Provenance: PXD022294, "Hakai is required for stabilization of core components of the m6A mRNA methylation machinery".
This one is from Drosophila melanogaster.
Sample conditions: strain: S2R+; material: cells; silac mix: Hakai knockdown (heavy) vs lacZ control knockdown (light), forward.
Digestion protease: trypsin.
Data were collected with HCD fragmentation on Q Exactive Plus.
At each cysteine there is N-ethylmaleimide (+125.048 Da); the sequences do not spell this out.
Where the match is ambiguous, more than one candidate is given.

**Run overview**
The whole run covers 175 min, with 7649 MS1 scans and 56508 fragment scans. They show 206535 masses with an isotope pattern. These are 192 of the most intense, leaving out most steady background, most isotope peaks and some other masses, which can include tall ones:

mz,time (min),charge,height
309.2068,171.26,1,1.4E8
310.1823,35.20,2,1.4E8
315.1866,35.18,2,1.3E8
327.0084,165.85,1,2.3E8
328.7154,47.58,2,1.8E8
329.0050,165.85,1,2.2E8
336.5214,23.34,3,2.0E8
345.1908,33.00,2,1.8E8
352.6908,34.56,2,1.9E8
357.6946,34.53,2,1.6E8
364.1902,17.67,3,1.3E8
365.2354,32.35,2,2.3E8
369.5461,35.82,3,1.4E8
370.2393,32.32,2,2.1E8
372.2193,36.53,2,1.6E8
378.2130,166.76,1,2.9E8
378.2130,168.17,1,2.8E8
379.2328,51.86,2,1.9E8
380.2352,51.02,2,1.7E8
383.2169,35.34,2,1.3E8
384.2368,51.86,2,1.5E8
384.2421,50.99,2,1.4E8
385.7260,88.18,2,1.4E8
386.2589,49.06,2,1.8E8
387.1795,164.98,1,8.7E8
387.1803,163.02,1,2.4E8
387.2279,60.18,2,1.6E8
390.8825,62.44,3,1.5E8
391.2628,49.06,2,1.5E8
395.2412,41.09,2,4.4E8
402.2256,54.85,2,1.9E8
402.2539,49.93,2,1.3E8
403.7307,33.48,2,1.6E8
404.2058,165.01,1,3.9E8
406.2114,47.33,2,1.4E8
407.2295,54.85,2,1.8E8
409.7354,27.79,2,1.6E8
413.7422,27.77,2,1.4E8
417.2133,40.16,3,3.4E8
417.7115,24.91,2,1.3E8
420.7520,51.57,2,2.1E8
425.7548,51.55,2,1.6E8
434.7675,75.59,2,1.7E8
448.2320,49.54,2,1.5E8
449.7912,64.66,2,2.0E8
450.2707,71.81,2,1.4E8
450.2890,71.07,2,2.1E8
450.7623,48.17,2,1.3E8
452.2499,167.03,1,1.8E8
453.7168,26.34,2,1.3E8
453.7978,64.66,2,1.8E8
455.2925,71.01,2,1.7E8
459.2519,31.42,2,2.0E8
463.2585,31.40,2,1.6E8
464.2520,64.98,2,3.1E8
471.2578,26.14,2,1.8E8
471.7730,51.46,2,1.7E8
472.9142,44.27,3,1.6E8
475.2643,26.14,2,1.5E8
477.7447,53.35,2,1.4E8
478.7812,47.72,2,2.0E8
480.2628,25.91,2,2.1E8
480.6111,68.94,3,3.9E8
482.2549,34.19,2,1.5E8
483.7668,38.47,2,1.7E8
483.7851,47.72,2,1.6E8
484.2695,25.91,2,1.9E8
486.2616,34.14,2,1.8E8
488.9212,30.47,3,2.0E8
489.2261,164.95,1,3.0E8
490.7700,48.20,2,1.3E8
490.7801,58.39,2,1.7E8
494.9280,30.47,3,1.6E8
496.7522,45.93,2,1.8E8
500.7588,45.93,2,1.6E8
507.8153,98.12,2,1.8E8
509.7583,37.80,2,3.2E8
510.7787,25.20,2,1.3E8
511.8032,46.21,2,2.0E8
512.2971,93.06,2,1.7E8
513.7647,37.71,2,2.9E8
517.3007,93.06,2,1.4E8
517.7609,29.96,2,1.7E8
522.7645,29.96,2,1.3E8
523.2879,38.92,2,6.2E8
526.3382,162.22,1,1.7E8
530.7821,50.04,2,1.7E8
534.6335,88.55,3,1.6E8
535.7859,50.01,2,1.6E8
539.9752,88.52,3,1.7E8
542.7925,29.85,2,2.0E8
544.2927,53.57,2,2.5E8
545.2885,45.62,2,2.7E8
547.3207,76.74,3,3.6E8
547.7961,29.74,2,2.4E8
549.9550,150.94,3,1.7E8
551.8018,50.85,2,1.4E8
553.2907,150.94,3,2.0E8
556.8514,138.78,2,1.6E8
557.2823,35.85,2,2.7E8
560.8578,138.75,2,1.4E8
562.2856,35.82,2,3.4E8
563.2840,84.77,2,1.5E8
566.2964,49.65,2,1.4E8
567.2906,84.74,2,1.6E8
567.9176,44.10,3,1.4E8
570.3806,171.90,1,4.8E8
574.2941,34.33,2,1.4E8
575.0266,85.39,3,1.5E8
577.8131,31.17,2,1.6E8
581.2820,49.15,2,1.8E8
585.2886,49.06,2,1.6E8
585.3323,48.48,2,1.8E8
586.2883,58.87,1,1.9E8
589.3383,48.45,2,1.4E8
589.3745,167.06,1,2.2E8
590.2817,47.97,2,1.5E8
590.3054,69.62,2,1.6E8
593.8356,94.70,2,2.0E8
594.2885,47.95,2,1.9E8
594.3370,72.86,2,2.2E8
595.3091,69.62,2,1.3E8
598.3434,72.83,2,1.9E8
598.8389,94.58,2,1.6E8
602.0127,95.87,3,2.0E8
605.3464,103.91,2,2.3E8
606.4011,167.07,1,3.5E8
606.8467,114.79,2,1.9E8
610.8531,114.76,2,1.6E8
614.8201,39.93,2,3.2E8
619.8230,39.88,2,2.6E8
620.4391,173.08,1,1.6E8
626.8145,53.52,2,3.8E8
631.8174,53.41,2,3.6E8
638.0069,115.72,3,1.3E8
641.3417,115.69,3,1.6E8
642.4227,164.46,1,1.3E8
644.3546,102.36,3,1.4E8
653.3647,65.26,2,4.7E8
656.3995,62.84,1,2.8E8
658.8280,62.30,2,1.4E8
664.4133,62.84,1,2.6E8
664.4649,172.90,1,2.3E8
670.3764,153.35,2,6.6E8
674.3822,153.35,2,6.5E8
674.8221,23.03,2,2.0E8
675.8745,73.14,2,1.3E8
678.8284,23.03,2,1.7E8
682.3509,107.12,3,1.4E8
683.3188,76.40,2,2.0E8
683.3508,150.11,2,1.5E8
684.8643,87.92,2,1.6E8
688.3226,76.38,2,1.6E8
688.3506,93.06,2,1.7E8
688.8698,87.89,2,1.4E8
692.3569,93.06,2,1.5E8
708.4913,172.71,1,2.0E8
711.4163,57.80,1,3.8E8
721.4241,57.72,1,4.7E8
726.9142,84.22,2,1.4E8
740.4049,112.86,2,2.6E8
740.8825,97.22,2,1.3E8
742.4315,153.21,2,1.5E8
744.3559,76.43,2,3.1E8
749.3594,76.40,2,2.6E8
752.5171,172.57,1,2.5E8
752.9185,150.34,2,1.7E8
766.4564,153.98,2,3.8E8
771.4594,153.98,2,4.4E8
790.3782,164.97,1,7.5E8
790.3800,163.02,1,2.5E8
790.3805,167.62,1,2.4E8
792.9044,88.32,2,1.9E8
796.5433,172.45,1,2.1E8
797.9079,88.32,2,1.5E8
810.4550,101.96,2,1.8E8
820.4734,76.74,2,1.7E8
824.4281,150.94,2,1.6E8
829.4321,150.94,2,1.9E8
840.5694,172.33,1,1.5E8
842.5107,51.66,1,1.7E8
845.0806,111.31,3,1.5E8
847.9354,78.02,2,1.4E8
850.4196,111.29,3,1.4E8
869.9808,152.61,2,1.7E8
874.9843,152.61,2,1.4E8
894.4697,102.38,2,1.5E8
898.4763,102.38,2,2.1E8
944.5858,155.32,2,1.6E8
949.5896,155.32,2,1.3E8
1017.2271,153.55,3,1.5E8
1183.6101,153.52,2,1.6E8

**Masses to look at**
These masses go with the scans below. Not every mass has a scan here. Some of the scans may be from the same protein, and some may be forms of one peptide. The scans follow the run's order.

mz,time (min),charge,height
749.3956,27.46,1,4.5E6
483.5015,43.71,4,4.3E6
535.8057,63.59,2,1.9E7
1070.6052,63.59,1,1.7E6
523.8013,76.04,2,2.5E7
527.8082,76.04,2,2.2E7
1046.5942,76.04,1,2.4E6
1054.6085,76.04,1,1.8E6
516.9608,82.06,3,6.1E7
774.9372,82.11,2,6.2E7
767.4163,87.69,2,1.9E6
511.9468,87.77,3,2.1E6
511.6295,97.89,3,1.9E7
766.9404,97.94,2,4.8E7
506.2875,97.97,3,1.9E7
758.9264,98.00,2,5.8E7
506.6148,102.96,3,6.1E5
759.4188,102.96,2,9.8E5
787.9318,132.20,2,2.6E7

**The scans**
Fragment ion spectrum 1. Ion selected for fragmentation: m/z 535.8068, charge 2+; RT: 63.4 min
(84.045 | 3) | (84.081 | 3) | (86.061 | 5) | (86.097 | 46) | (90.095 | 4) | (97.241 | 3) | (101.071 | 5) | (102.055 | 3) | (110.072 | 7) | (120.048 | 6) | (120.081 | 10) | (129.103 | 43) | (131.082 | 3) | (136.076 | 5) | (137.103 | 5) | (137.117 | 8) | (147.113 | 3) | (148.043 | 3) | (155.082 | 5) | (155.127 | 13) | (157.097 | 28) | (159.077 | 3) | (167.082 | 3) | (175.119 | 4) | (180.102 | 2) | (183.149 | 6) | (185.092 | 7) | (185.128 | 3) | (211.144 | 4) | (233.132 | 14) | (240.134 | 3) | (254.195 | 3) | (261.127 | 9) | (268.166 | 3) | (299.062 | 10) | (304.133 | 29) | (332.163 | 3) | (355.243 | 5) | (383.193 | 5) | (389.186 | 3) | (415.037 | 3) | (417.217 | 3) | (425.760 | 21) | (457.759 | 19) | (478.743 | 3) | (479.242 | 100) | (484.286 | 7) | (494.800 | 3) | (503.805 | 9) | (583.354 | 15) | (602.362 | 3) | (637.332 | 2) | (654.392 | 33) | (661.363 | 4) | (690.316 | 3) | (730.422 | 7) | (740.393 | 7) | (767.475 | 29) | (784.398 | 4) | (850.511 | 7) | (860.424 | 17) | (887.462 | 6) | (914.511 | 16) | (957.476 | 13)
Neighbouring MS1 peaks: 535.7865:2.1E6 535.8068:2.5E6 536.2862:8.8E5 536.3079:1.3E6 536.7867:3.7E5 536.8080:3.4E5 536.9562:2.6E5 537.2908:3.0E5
Fragment annotation:
155.13	y1+ +K(+8.01)
254.20	y2+ +V
355.24	y3+ +T
484.29	y4+ +E
583.35	y5+ +V
654.39	y6+ +A
767.48	y7+ +L
914.51	y8+ +M(+15.99)
457.76	y8++
157.10	b2+ +GV
304.13	b3+ +M(+15.99)
417.22	b4+ +L
137.12	y1-H2O+
850.51	y8-CH4SO+
425.76	y8-CH4SO++
240.13	b3-CH4SO+
129.10	a2+
503.81	precursor-CH4SO++
185.13	internal LA
233.13	internal M(+15.99)L-CO
261.13	internal M(+15.99)L
332.16	internal M(+15.99)LA
84.05	Imm-E-H2O
86.10	Imm-L/I
102.06	Imm-E
Leading candidate: GVM(+15.99)LAVETVK(+8.01) (99%)

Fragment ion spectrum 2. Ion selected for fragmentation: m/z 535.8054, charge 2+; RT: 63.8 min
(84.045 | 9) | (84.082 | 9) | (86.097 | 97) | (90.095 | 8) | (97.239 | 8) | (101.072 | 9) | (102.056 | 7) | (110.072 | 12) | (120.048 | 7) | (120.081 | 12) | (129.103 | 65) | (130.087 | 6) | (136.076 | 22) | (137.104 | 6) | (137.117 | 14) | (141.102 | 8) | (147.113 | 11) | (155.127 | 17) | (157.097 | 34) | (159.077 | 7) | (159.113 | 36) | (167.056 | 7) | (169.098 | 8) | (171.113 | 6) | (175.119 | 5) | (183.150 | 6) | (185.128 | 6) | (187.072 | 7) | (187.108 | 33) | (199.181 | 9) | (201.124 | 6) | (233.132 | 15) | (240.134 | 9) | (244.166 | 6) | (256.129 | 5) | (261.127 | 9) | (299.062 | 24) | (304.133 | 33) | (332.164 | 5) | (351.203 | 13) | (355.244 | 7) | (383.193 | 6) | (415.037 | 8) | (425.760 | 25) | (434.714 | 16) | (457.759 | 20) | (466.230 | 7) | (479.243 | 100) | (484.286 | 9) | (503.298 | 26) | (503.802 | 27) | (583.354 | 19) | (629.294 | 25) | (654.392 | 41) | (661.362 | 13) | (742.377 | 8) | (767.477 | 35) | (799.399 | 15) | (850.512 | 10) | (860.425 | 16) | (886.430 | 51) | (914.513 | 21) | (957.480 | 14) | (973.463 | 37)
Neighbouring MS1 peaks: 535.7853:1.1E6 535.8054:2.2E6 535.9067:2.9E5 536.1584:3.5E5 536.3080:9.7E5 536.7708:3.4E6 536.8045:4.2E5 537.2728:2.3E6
Same precursor as scan 1 and at about the same time. Recurring here: scan 1's y1+, y3+, y4+, y5+, y6+, y7+, y8+ and y8++.
Fragment annotation:
155.13	y1+ +K(+8.01)
355.24	y3+ +TV
484.29	y4+ +E
583.35	y5+ +V
654.39	y6+ +A
767.48	y7+ +L
914.51	y8+ +M(+15.99)
457.76	y8++
157.10	b2+ +GV
304.13	b3+ +M(+15.99)
137.12	y1-H2O+
850.51	y8-CH4SO+
425.76	y8-CH4SO++
240.13	b3-CH4SO+
799.40	b8-H2O+
129.10	a2+
503.80	precursor-CH4SO++
332.16	internal M(+15.99)LA
84.05	Imm-E-H2O
86.10	Imm-L/I
102.06	Imm-E
Leading candidate: GVM(+15.99)LAVETVK(+8.01) (99%)

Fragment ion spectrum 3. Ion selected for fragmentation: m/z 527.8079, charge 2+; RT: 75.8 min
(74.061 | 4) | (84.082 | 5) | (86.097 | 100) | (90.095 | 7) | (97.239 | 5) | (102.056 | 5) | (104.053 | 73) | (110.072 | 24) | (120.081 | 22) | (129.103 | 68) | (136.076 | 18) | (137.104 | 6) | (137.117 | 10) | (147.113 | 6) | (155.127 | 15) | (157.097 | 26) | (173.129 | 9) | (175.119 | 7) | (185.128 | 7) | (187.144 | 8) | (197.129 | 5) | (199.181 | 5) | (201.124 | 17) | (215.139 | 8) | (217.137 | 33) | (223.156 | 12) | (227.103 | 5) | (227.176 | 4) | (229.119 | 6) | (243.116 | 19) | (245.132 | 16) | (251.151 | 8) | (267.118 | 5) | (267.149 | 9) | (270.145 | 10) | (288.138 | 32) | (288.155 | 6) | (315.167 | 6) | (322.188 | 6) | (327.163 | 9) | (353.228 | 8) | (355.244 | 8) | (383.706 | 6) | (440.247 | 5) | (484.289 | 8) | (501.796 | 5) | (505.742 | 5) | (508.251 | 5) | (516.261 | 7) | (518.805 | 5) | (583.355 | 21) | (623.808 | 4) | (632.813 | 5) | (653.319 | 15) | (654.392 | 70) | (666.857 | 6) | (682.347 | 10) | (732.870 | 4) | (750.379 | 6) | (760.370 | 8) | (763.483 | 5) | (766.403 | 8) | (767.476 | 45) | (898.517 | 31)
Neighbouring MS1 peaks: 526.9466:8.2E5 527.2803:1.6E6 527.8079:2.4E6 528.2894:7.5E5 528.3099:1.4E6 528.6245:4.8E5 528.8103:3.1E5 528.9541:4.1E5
Against scan 2, this peptide measures about 15.99 Da lighter. The peaks in common include that scan's b2+, y1+, y3+, y4+, y5+, y6+ and y7+. Moved by the same mass: that scan's b3+ to 288.14, y8+ to 898.52.
Fragment annotation:
155.13	y1+ +K(+8.01)
355.24	y3+ +TV
484.29	y4+ +E
583.36	y5+ +V
654.39	y6+ +A
767.48	y7+ +L
898.52	y8+ +M
157.10	b2+ +GV
288.14	b3+ +M
137.12	y1-H2O+
129.10	a2+
518.81	precursor-H2O++
173.13	internal TV-CO
185.13	internal LA
201.12	internal TV
217.14	internal ML-CO
229.12	internal VE
245.13	internal ML
74.06	Imm-T
86.10	Imm-L/I
102.06	Imm-E
104.05	Imm-M
Leading candidate: GVMLAVETVK(+8.01) (99%)

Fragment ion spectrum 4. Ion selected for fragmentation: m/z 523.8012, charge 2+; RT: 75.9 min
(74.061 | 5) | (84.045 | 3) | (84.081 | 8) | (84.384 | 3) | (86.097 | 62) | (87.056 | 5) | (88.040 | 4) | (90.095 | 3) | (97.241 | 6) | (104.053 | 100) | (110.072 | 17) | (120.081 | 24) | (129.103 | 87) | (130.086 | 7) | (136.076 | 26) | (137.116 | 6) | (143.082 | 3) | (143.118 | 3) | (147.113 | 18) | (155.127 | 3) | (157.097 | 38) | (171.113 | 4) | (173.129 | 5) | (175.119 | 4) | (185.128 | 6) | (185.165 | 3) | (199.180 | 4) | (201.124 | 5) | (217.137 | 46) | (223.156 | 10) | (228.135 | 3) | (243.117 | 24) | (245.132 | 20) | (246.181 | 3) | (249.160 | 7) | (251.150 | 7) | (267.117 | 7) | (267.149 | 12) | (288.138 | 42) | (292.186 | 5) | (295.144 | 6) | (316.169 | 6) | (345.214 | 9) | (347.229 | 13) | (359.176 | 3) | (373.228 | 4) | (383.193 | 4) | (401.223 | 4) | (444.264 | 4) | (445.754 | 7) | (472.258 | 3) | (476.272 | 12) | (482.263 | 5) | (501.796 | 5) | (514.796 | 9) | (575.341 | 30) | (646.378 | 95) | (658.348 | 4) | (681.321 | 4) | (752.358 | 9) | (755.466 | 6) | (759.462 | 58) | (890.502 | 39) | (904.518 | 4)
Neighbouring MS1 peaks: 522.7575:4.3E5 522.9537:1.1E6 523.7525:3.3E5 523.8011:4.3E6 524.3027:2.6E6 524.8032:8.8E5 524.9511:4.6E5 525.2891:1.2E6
Compared with scan 3, this peptide measures about 8.01 Da lighter. Recurring here: scan 3's b2+ and b3+. Moved by the same mass: that scan's y1+ to 147.11, y3+ to 347.23, y4+ to 476.27, y5+ to 575.34, y6+ to 646.38.
Fragment annotation:
147.11	y1+ +K
246.18	y2+ +V
347.23	y3+ +T
476.27	y4+ +E
575.34	y5+ +V
646.38	y6+ +A
759.46	y7+ +L
890.50	y8+ +M
445.75	y8++
157.10	b2+ +GV
288.14	b3+ +M
401.22	b4+ +L
472.26	b5+ +A
130.09	y1-NH3+
129.10	a2+
373.23	a4+
444.26	a5+
514.80	precursor-H2O++
143.12	internal AV-CO
171.11	internal AV
173.13	internal TV-CO
185.13	internal LA
201.12	internal TV
217.14	internal ML-CO
245.13	internal ML
316.17	internal MLA
74.06	Imm-T
84.05	Imm-E-H2O
84.08	Imm-K-NH3
86.10	Imm-L/I
104.05	Imm-M
Leading candidate: GVMLAVETVK (99%)

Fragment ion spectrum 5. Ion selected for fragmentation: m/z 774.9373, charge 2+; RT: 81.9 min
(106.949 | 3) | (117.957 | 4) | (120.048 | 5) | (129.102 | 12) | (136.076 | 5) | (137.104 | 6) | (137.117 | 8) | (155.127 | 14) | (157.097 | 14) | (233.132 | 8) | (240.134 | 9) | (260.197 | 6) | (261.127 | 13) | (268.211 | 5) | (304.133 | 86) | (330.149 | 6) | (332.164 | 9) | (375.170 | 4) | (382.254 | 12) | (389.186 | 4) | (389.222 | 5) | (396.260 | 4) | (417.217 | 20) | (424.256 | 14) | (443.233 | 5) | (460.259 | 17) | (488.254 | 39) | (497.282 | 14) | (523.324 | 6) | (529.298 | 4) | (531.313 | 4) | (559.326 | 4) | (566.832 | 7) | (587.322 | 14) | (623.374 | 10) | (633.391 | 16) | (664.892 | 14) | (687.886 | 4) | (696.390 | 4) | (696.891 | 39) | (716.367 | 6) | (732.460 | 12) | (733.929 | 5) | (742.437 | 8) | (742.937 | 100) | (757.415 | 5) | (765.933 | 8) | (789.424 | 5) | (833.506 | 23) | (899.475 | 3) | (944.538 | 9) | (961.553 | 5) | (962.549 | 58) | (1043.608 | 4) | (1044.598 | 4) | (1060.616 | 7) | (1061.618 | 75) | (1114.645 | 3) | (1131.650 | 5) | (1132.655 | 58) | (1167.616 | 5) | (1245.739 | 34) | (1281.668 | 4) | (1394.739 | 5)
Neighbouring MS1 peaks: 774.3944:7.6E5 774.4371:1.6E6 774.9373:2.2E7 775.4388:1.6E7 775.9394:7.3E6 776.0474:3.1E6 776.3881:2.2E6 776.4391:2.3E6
Relative to scan 1, this peptide measures about 478.26 Da heavier. Shared peaks include scan 1's b2+, b3+, b4+ and y1+. Shifted by that mass: scan 1's y2+ to 732.46 (y6+ here), y3+ to 833.51 (y7+ here), y4+ to 962.55 (y8+ here), y5+ to 1061.62 (y9+ here), y6+ to 1132.66 (y10+ here).
Fragment annotation:
155.13	y1+ +K(+8.01)
268.21	y2+ +L
382.25	y3+ +N
497.28	y4+ +D
633.39	y5+ +K(+8.01)
732.46	y6+ +V
833.51	y7+ +T
962.55	y8+ +E
1061.62	y9+ +V
531.31	y9++
1132.66	y10+ +A
566.83	y10++
1245.74	y11+ +L
623.37	y11++
696.89	y12++ +M(+15.99)
157.10	b2+ +GV
304.13	b3+ +M(+15.99)
417.22	b4+ +L
488.25	b5+ +A
587.32	b6+ +V
716.37	b7+ +E
1167.62	b11+
1281.67	b12+ +N
1394.74	b13+ +L
137.12	y1-H2O+
944.54	y8-H2O+
1043.61	y9-H2O+
1044.60	y9-NH3+
1114.65	y10-H2O+
664.89	y12-CH4SO++
687.89	y12-H2O++
240.13	b3-CH4SO+
424.26	b5-CH4SO+
523.32	b6-CH4SO+
129.10	a2+
389.22	a4+
460.26	a5+
559.33	a6+
742.94	precursor-CH4SO++
765.93	precursor-H2O++
233.13	internal M(+15.99)L-CO
261.13	internal M(+15.99)L
332.16	internal M(+15.99)LA
Leading candidate: GVM(+15.99)LAVETVK(+8.01)DNLK(+8.01) (99%)

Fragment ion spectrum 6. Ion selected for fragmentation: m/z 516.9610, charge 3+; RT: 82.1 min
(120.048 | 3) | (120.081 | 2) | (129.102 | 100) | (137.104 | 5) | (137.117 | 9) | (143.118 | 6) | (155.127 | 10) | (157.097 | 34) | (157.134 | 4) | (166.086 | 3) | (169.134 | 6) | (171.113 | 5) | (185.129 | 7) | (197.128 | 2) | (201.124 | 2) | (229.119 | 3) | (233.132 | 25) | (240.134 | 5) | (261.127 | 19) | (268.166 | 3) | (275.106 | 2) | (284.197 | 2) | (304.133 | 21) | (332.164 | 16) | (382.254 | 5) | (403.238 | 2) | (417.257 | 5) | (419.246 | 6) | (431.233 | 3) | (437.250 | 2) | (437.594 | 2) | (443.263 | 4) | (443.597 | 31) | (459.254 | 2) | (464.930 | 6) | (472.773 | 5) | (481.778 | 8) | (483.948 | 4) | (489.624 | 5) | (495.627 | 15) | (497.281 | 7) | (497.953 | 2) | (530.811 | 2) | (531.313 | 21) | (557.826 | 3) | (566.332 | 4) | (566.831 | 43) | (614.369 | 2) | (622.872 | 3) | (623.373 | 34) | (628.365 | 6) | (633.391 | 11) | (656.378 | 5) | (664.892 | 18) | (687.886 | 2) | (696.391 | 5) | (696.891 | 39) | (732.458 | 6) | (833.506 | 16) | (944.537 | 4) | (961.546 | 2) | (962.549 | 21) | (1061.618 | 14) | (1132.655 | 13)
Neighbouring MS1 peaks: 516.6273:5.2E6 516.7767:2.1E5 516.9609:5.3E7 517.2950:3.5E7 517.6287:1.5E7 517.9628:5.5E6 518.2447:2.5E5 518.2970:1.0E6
The same neutral mass as scan 5, in a different charge state and at about the same time. Shared peaks include scan 5's y7+, y8+, y9+, y9++, y10+, y10++, y11++ and y12++.
Fragment annotation:
155.13	y1+ +K(+8.01)
382.25	y3+ +NL
497.28	y4+ +D
633.39	y5+ +K(+8.01)
732.46	y6+ +V
833.51	y7+ +T
417.26	y7++
962.55	y8+ +E
481.78	y8++
1061.62	y9+ +V
531.31	y9++
1132.66	y10+ +A
566.83	y10++
623.37	y11++ +L
696.89	y12++ +M(+15.99)
464.93	y12+++
497.95	y13+++ +V
157.10	b2+ +GV
304.13	b3+ +M(+15.99)
137.12	y1-H2O+
944.54	y8-H2O+
472.77	y8-H2O++
557.83	y10-H2O++
614.37	y11-H2O++
664.89	y12-CH4SO++
687.89	y12-H2O++
240.13	b3-CH4SO+
129.10	a2+
495.63	precursor-CH4SO+++
143.12	internal AV-CO
157.13	internal LA-CO
171.11	internal AV
185.13	internal LA
201.12	internal TV
229.12	internal VE
233.13	internal M(+15.99)L-CO
261.13	internal M(+15.99)L
284.20	internal LAV
332.16	internal M(+15.99)LA
431.23	internal VM(+15.99)LA
Leading candidate: GVM(+15.99)LAVETVK(+8.01)DNLK(+8.01) (99%)

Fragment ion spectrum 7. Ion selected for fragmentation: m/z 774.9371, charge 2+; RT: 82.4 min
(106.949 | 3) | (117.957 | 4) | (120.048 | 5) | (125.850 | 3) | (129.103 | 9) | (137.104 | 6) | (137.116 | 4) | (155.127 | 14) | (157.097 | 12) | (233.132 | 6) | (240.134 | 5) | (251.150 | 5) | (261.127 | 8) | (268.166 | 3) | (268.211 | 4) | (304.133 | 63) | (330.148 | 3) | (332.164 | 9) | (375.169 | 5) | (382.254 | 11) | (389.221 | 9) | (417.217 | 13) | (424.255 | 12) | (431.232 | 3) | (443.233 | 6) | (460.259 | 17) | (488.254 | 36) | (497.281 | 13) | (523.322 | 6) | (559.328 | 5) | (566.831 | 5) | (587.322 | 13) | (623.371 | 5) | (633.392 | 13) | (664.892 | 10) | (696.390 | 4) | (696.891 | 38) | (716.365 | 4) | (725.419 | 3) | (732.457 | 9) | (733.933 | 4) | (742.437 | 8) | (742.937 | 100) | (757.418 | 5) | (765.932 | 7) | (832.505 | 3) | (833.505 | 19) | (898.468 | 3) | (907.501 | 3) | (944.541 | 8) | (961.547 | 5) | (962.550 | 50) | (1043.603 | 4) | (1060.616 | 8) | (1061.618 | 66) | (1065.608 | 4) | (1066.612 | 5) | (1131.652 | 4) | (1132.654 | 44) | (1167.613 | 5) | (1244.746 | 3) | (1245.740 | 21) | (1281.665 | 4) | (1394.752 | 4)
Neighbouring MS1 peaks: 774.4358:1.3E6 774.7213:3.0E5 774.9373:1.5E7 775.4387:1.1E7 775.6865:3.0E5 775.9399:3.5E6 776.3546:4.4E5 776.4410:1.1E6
The same precursor as scan 5 and at about the same time. Shared peaks include that scan's y7+, y8+, y9+, y10+, y10++, y11+, y11++ and y12++.
Fragment annotation:
155.13	y1+ +K(+8.01)
268.21	y2+ +L
382.25	y3+ +N
497.28	y4+ +D
633.39	y5+ +K(+8.01)
732.46	y6+ +V
833.51	y7+ +T
962.55	y8+ +E
1061.62	y9+ +V
1132.65	y10+ +A
566.83	y10++
1245.74	y11+ +L
623.37	y11++
696.89	y12++ +M(+15.99)
157.10	b2+ +GV
304.13	b3+ +M(+15.99)
417.22	b4+ +L
488.25	b5+ +A
587.32	b6+ +V
716.37	b7+ +E
1167.61	b11+
1281.67	b12+ +N
1394.75	b13+ +L
137.12	y1-H2O+
944.54	y8-H2O+
1043.60	y9-H2O+
664.89	y12-CH4SO++
240.13	b3-CH4SO+
424.26	b5-CH4SO+
523.32	b6-CH4SO+
898.47	b9-H2O+
129.10	a2+
389.22	a4+
460.26	a5+
559.33	a6+
742.94	precursor-CH4SO++
765.93	precursor-H2O++
233.13	internal M(+15.99)L-CO
261.13	internal M(+15.99)L
332.16	internal M(+15.99)LA
431.23	internal VM(+15.99)LA
Leading candidate: GVM(+15.99)LAVETVK(+8.01)DNLK(+8.01) (99%)

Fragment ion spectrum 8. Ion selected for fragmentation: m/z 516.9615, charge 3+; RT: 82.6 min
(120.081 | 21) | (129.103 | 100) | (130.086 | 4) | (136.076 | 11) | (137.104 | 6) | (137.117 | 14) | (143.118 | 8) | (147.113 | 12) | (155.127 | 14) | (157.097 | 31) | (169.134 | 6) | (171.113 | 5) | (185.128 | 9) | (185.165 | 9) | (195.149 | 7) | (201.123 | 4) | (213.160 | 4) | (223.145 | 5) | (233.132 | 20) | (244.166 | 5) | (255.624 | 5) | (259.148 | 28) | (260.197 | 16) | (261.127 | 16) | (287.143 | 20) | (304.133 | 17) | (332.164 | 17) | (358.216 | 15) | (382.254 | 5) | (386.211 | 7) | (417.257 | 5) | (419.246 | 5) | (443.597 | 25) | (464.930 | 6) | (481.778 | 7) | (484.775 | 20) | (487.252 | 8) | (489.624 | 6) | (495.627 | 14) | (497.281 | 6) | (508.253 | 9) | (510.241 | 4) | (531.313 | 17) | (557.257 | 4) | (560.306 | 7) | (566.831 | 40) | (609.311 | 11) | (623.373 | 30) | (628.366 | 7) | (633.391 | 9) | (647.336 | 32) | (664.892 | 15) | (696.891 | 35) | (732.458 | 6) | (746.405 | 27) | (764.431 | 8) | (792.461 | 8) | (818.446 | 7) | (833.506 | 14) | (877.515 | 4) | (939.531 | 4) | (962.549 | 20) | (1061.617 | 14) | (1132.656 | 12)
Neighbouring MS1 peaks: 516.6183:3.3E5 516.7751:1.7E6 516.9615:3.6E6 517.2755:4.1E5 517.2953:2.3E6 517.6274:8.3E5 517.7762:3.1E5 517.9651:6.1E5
Same precursor as scan 6 and at about the same time. Recurring here: scan 6's y8++, y9+, y9++, y10+, y10++, y11++, y12++ and y12+++.
Fragment annotation:
155.13	y1+ +K(+8.01)
382.25	y3+ +NL
497.28	y4+ +D
633.39	y5+ +K(+8.01)
732.46	y6+ +V
833.51	y7+ +T
417.26	y7++
962.55	y8+ +E
481.78	y8++
1061.62	y9+ +V
531.31	y9++
1132.66	y10+ +A
566.83	y10++
623.37	y11++ +L
696.89	y12++ +M(+15.99)
464.93	y12+++
157.10	b2+ +GV
304.13	b3+ +M(+15.99)
137.12	y1-H2O+
358.22	y6-NH3++
664.89	y12-CH4SO++
129.10	a2+
495.63	precursor-CH4SO+++
143.12	internal AV-CO
171.11	internal AV
185.13	internal LA
201.12	internal TV
233.13	internal M(+15.99)L-CO
261.13	internal M(+15.99)L
332.16	internal M(+15.99)LA
Leading candidate: GVM(+15.99)LAVETVK(+8.01)DNLK(+8.01) (99%)

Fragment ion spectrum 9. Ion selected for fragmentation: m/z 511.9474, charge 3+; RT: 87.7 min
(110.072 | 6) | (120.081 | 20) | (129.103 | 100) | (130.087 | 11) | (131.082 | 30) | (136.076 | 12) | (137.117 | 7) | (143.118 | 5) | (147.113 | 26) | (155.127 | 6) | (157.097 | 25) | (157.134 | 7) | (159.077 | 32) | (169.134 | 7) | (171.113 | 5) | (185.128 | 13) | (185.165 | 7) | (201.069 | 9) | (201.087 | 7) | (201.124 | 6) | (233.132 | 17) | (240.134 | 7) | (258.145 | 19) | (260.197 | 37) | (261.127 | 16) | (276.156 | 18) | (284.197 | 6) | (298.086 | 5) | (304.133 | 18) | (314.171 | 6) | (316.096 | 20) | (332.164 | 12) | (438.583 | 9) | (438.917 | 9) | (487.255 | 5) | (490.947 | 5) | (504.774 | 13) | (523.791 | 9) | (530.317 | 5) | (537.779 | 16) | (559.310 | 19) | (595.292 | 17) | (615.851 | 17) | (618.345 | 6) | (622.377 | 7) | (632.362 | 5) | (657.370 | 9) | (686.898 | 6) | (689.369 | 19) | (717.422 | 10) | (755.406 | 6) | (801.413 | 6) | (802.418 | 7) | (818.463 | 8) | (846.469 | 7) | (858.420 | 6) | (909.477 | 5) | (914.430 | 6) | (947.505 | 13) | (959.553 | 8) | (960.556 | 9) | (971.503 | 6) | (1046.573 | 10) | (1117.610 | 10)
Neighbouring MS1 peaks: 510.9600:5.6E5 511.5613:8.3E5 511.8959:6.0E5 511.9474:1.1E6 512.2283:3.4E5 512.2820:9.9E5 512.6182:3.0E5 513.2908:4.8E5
Compared with scan 7, the neutral mass is about 15.04 Da lighter. Shared peaks include that scan's b2+ and b3+. Shifted by that mass: that scan's y5+ to 618.35, y7+ to 818.46, y8+ to 947.51, y9+ to 1046.57, y10+ to 1117.61.
Fragment annotation:
147.11	y1+ +K
260.20	y2+ +L
618.35	y5+ +KDN(+0.98)
818.46	y7+ +TV
947.51	y8+ +E
1046.57	y9+ +V
523.79	y9++
1117.61	y10+ +A
559.31	y10++
615.85	y11++ +L
689.37	y12++ +M(+15.99)
157.10	b2+ +GV
304.13	b3+ +M(+15.99)
130.09	y1-NH3+
657.37	y12-CH4SO++
240.13	b3-CH4SO+
129.10	a2+
143.12	internal AV-CO
157.13	internal LA-CO
171.11	internal AV
185.13	internal LA
201.12	internal TV
233.13	internal M(+15.99)L-CO
261.13	internal M(+15.99)L
284.20	internal LAV
332.16	internal M(+15.99)LA
Leading candidate: GVM(+15.99)LAVETVKDN(+0.98)LK (99%)

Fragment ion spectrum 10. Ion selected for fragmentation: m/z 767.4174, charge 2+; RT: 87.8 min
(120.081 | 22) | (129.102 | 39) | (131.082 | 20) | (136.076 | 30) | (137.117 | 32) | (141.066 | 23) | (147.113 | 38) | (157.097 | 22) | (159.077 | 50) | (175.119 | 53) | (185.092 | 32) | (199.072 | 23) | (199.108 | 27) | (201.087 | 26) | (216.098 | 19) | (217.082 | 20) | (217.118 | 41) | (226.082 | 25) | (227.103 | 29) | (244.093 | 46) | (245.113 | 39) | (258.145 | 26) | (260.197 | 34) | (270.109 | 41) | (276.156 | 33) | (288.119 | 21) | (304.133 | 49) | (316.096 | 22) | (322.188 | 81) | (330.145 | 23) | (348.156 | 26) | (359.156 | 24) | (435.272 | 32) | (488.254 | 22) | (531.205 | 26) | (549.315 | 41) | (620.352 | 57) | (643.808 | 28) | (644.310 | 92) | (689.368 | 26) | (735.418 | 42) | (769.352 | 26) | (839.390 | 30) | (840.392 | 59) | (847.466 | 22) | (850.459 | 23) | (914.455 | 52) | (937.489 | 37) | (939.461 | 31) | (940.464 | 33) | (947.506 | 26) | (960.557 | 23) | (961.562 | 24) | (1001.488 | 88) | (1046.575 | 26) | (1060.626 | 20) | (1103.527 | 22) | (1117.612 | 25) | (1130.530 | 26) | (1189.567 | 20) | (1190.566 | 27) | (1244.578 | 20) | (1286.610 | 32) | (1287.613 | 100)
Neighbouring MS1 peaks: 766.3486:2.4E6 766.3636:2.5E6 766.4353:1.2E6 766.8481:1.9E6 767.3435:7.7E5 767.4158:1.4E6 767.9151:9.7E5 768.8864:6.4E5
Fragment annotation:
147.11	y1+ +K
260.20	y2+ +L
947.51	y8+
1046.58	y9+ +V
1117.61	y10+ +A
689.37	y12++ +M(+15.99)L
157.10	b2+ +GV
304.13	b3+ +M(+15.99)
488.25	b5+ +LA
129.10	a2+
735.42	precursor-CH4SO++
Leading candidate: GVM(+15.99)LAVETVKDN(+0.98)LK (40%)

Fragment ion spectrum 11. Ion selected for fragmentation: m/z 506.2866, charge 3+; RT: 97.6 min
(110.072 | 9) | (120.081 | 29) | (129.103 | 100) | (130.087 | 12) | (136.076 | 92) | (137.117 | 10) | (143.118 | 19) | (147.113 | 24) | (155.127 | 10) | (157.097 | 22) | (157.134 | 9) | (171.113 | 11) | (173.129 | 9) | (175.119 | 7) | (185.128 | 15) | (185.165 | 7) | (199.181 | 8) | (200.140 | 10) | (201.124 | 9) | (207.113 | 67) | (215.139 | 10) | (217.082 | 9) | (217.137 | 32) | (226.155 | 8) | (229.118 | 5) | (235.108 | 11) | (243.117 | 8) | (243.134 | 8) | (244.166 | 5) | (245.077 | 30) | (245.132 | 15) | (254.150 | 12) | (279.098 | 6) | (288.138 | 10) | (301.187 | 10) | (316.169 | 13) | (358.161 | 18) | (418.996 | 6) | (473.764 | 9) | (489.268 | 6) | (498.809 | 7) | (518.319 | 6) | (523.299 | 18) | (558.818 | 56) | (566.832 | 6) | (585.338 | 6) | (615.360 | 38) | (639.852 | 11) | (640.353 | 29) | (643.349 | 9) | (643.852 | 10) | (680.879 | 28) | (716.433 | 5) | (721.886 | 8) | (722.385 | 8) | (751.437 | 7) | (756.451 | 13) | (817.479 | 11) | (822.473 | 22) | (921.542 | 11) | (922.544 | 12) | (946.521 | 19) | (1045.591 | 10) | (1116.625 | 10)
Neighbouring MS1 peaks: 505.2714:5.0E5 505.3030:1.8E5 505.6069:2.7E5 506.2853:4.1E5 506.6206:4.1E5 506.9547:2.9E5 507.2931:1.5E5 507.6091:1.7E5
Against scan 4, this peptide measures about 470.25 Da heavier. Recurring here: that scan's b2+, b3+ and y1+. Moved by the same mass: scan 4's y2+ to 716.43 (y6+ here), y3+ to 817.48 (y7+ here), y4+ to 946.52 (y8+ here), y5+ to 1045.59 (y9+ here), y6+ to 1116.63 (y10+ here).
Fragment annotation:
147.11	y1+ +K
489.27	y4+ +DNL
716.43	y6+ +VK
817.48	y7+ +T
946.52	y8+ +E
473.76	y8++
1045.59	y9+ +V
523.30	y9++
1116.63	y10+ +A
558.82	y10++
615.36	y11++ +L
680.88	y12++ +M
157.10	b2+ +GV
288.14	b3+ +M
130.09	y1-NH3+
129.10	a2+
316.17	internal MLA
Leading candidate: GVMLAVETVKDNLK (99%)

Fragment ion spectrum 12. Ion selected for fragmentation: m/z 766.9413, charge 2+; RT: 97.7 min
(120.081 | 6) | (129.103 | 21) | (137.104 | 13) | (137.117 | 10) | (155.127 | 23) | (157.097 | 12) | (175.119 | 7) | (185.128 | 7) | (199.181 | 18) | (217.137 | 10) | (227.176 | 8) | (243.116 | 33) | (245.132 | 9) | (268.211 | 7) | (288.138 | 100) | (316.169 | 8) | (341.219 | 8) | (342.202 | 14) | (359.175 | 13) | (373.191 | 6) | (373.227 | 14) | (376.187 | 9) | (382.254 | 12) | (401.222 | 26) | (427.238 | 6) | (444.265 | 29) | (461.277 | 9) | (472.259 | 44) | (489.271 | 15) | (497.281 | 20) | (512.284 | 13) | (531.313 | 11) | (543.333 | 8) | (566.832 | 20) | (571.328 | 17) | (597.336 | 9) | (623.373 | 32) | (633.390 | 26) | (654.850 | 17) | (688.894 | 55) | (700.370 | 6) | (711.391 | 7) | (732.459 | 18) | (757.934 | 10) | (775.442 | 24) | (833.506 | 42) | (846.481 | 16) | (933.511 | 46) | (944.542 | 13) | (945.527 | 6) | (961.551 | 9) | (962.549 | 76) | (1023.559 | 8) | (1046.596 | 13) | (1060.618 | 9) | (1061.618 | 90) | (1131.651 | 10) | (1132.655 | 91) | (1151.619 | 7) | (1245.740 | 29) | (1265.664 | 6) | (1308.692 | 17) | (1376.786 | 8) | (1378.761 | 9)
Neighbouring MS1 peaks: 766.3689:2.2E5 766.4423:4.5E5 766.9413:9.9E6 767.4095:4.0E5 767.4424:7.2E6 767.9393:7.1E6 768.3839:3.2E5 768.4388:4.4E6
Against scan 7, the neutral mass is about 15.99 Da lighter. Recurring here: that scan's y6+, y7+, y8+, y9+, y10+, y10++, y11+ and y11++. Moved by the same mass: that scan's b3+ to 288.14, b4+ to 401.22, b5+ to 472.26, b6+ to 571.33, b7+ to 700.37.
Fragment annotation:
155.13	y1+ +K(+8.01)
268.21	y2+ +L
382.25	y3+ +N
497.28	y4+ +D
633.39	y5+ +K(+8.01)
732.46	y6+ +V
833.51	y7+ +T
962.55	y8+ +E
1061.62	y9+ +V
531.31	y9++
1132.66	y10+ +A
566.83	y10++
1245.74	y11+ +L
623.37	y11++
1376.79	y12+ +M
688.89	y12++
157.10	b2+ +GV
288.14	b3+ +M
401.22	b4+ +L
472.26	b5+ +A
571.33	b6+ +V
700.37	b7+ +E
1151.62	b11+
1265.66	b12+ +N
1378.76	b13+ +L
137.12	y1-H2O+
944.54	y8-H2O+
945.53	y8-NH3+
129.10	a2+
373.23	a4+
444.27	a5+
543.33	a6+
757.93	precursor-H2O++
185.13	internal LA
217.14	internal ML-CO
245.13	internal ML
316.17	internal MLA
Leading candidate: GVMLAVETVK(+8.01)DNLK(+8.01) (99%)

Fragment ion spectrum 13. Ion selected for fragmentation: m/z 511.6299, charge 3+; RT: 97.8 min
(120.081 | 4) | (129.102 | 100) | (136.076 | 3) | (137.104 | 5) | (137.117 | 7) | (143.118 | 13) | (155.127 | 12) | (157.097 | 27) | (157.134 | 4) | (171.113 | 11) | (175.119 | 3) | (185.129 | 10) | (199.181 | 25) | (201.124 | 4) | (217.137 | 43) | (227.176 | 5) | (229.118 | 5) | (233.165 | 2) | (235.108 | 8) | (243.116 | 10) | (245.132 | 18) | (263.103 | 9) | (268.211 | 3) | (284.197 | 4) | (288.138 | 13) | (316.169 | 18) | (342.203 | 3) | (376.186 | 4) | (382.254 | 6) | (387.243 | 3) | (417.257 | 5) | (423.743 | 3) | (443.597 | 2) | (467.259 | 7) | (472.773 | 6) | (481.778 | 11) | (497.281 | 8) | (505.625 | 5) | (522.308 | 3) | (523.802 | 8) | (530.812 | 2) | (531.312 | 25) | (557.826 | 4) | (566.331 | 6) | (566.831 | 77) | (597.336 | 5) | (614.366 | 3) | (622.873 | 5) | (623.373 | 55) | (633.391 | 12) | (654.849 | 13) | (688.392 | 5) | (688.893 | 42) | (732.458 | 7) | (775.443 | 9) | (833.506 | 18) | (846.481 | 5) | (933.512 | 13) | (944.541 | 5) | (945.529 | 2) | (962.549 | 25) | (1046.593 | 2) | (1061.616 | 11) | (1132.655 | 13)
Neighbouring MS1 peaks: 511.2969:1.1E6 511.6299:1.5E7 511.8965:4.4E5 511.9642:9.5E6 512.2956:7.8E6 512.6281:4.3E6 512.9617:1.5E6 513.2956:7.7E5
Same neutral mass as scan 12, at another charge and at about the same time. Shared peaks include that scan's y7+, y8+, y9+, y9++, y10+, y10++, y11++ and y12++.
Fragment annotation:
155.13	y1+ +K(+8.01)
268.21	y2+ +L
382.25	y3+ +N
497.28	y4+ +D
633.39	y5+ +K(+8.01)
732.46	y6+ +V
833.51	y7+ +T
417.26	y7++
962.55	y8+ +E
481.78	y8++
1061.62	y9+ +V
531.31	y9++
1132.66	y10+ +A
566.83	y10++
623.37	y11++ +L
688.89	y12++ +M
157.10	b2+ +GV
288.14	b3+ +M
137.12	y1-H2O+
944.54	y8-H2O+
945.53	y8-NH3+
472.77	y8-H2O++
522.31	y9-H2O++
557.83	y10-H2O++
614.37	y11-H2O++
129.10	a2+
505.63	precursor-H2O+++
143.12	internal AV-CO
157.13	internal LA-CO
171.11	internal AV
185.13	internal LA
201.12	internal TV
217.14	internal ML-CO
229.12	internal VE
245.13	internal ML
284.20	internal LAV
316.17	internal MLA
Leading candidate: GVMLAVETVK(+8.01)DNLK(+8.01) (99%)

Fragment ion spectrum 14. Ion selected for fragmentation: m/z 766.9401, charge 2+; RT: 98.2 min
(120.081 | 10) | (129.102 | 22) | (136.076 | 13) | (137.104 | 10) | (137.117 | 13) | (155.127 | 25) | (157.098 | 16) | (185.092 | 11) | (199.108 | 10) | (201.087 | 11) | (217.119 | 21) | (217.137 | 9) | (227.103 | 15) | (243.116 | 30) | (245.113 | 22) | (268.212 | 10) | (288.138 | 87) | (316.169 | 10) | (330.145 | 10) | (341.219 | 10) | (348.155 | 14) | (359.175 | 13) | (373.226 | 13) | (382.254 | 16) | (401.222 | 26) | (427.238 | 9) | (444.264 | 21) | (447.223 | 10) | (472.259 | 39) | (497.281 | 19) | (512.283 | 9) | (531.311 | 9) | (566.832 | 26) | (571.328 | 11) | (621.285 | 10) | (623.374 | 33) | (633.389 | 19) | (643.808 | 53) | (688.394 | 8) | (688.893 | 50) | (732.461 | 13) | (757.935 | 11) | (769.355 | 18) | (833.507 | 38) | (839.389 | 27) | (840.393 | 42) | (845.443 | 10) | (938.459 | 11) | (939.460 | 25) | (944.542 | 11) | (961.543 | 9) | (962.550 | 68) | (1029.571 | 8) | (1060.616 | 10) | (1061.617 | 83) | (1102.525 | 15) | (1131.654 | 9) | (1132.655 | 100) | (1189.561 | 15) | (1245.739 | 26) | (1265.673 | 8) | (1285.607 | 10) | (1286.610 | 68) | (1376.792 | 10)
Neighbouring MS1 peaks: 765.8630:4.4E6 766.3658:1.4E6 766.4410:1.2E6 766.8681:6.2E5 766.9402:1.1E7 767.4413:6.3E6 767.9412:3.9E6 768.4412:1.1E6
The same neutral mass as scan 13, in a different charge state and at about the same time. The peaks in common include scan 13's y7+, y8+, y9+, y9++, y10+, y10++, y11++ and y12++.
Fragment annotation:
155.13	y1+ +K(+8.01)
268.21	y2+ +L
382.25	y3+ +N
497.28	y4+ +D
633.39	y5+ +K(+8.01)
732.46	y6+ +V
833.51	y7+ +T
962.55	y8+ +E
1061.62	y9+ +V
531.31	y9++
1132.66	y10+ +A
566.83	y10++
1245.74	y11+ +L
623.37	y11++
1376.79	y12+ +M
688.89	y12++
157.10	b2+ +GV
288.14	b3+ +M
401.22	b4+ +L
472.26	b5+ +A
571.33	b6+ +V
1265.67	b12+
137.12	y1-H2O+
944.54	y8-H2O+
129.10	a2+
373.23	a4+
444.26	a5+
757.94	precursor-H2O++
316.17	internal MLA
Leading candidate: GVMLAVETVK(+8.01)DNLK(+8.01) (99%)

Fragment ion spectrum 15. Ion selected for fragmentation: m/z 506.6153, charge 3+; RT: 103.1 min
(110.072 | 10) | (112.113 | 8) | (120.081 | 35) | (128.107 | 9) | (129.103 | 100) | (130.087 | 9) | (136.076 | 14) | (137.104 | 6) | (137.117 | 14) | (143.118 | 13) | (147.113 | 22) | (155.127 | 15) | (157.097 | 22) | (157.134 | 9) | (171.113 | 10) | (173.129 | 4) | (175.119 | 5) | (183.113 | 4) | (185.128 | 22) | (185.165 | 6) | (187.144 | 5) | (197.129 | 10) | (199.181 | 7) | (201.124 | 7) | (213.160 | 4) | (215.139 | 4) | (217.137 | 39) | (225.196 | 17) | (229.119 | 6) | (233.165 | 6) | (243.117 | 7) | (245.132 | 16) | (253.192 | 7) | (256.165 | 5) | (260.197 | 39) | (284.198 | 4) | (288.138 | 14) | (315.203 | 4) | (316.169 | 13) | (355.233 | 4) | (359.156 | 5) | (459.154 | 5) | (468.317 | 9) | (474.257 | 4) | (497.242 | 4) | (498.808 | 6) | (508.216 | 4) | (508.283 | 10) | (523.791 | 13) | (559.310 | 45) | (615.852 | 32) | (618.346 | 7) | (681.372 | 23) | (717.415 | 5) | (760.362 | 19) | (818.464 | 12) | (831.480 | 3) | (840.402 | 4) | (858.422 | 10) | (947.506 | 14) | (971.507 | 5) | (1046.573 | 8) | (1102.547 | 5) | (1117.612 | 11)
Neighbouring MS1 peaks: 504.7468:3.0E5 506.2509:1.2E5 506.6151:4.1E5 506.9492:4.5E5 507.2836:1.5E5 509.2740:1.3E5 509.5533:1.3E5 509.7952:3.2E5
Against scan 11, this peptide measures about 0.99 Da heavier. The peaks in common include that scan's b2+, b3+ and y1+. Moved by the same mass, divided by the ion's charge: that scan's y6+ to 717.42, y7+ to 818.46, y8+ to 947.51, y8++ to 474.26, y9+ to 1046.57.
Fragment annotation:
147.11	y1+ +K
260.20	y2+ +L
618.35	y5+ +KDN(+0.98)
717.42	y6+ +V
818.46	y7+ +T
947.51	y8+ +E
474.26	y8++
1046.57	y9+ +V
523.79	y9++
1117.61	y10+ +A
559.31	y10++
615.85	y11++ +L
681.37	y12++ +M
157.10	b2+ +GV
288.14	b3+ +M
130.09	y1-NH3+
129.10	a2+
143.12	internal AV-CO
157.13	internal LA-CO
171.11	internal AV
173.13	internal TV-CO
183.11	internal TV-H2O
185.13	internal LA
201.12	internal TV
217.14	internal ML-CO
229.12	internal VE
245.13	internal ML
284.20	internal LAV
316.17	internal MLA
359.16	internal KDN(+0.98)
Leading candidate: GVMLAVETVKDN(+0.98)LK (98%)

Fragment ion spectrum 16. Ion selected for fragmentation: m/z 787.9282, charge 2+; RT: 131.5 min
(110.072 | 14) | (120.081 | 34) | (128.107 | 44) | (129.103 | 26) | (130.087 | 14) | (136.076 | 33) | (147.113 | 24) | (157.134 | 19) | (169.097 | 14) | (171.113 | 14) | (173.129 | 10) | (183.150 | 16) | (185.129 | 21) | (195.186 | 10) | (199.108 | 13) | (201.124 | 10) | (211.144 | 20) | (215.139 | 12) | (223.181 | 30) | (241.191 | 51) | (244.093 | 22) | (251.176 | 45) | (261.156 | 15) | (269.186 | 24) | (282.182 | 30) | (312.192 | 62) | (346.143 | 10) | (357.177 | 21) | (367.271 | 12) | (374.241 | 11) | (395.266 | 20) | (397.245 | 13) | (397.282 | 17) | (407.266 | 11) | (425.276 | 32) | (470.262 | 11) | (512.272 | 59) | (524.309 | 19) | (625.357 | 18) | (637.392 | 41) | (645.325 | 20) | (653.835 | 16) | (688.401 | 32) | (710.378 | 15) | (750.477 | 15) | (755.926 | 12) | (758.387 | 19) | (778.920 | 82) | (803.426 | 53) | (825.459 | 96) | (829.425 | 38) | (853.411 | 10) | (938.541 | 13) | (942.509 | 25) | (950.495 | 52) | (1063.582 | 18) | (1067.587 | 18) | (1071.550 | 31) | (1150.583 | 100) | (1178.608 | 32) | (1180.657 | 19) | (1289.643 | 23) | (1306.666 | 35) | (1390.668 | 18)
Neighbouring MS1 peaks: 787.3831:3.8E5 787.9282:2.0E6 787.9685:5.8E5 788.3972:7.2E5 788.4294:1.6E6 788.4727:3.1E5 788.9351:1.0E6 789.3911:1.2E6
Fragment annotation: no assignments
Leading candidate: no confident match

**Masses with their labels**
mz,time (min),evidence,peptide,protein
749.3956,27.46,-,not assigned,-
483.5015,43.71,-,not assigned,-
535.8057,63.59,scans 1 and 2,GVM(+15.99)LAVETVK(+8.01),Hsp60A
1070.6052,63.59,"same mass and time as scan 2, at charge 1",GVM(+15.99)LAVETVK(+8.01),Hsp60A
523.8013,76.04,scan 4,GVMLAVETVK,Hsp60A
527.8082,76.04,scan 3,GVMLAVETVK(+8.01),Hsp60A
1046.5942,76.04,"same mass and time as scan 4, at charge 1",GVMLAVETVK,Hsp60A
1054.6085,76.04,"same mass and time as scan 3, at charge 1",GVMLAVETVK(+8.01),Hsp60A
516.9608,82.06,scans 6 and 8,GVM(+15.99)LAVETVK(+8.01)DNLK(+8.01),Hsp60A
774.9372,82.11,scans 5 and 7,GVM(+15.99)LAVETVK(+8.01)DNLK(+8.01),Hsp60A
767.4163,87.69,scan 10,GVM(+15.99)LAVETVKDN(+0.98)LK (only a guess),"Hsp60A, if the peptide is right"
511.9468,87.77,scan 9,GVM(+15.99)LAVETVKDN(+0.98)LK,Hsp60A
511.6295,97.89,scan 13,GVMLAVETVK(+8.01)DNLK(+8.01),Hsp60A
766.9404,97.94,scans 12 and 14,GVMLAVETVK(+8.01)DNLK(+8.01),Hsp60A
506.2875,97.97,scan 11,GVMLAVETVKDNLK,Hsp60A
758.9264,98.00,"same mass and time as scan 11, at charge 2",GVMLAVETVKDNLK,Hsp60A
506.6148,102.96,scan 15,GVMLAVETVKDN(+0.98)LK,Hsp60A
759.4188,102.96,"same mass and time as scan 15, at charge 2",GVMLAVETVKDN(+0.98)LK,Hsp60A
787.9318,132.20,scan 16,not assigned,-

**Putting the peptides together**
- Scans 1, 2, 3, 4, 5, 6, 7, 8, 9, 11, 12, 13, 14 and 15: 2 peptides of Heat shock protein 60A (Hsp60A, O02649). These scans cover residues 139-152 of its 573 residues. Scan 10 may belong here too.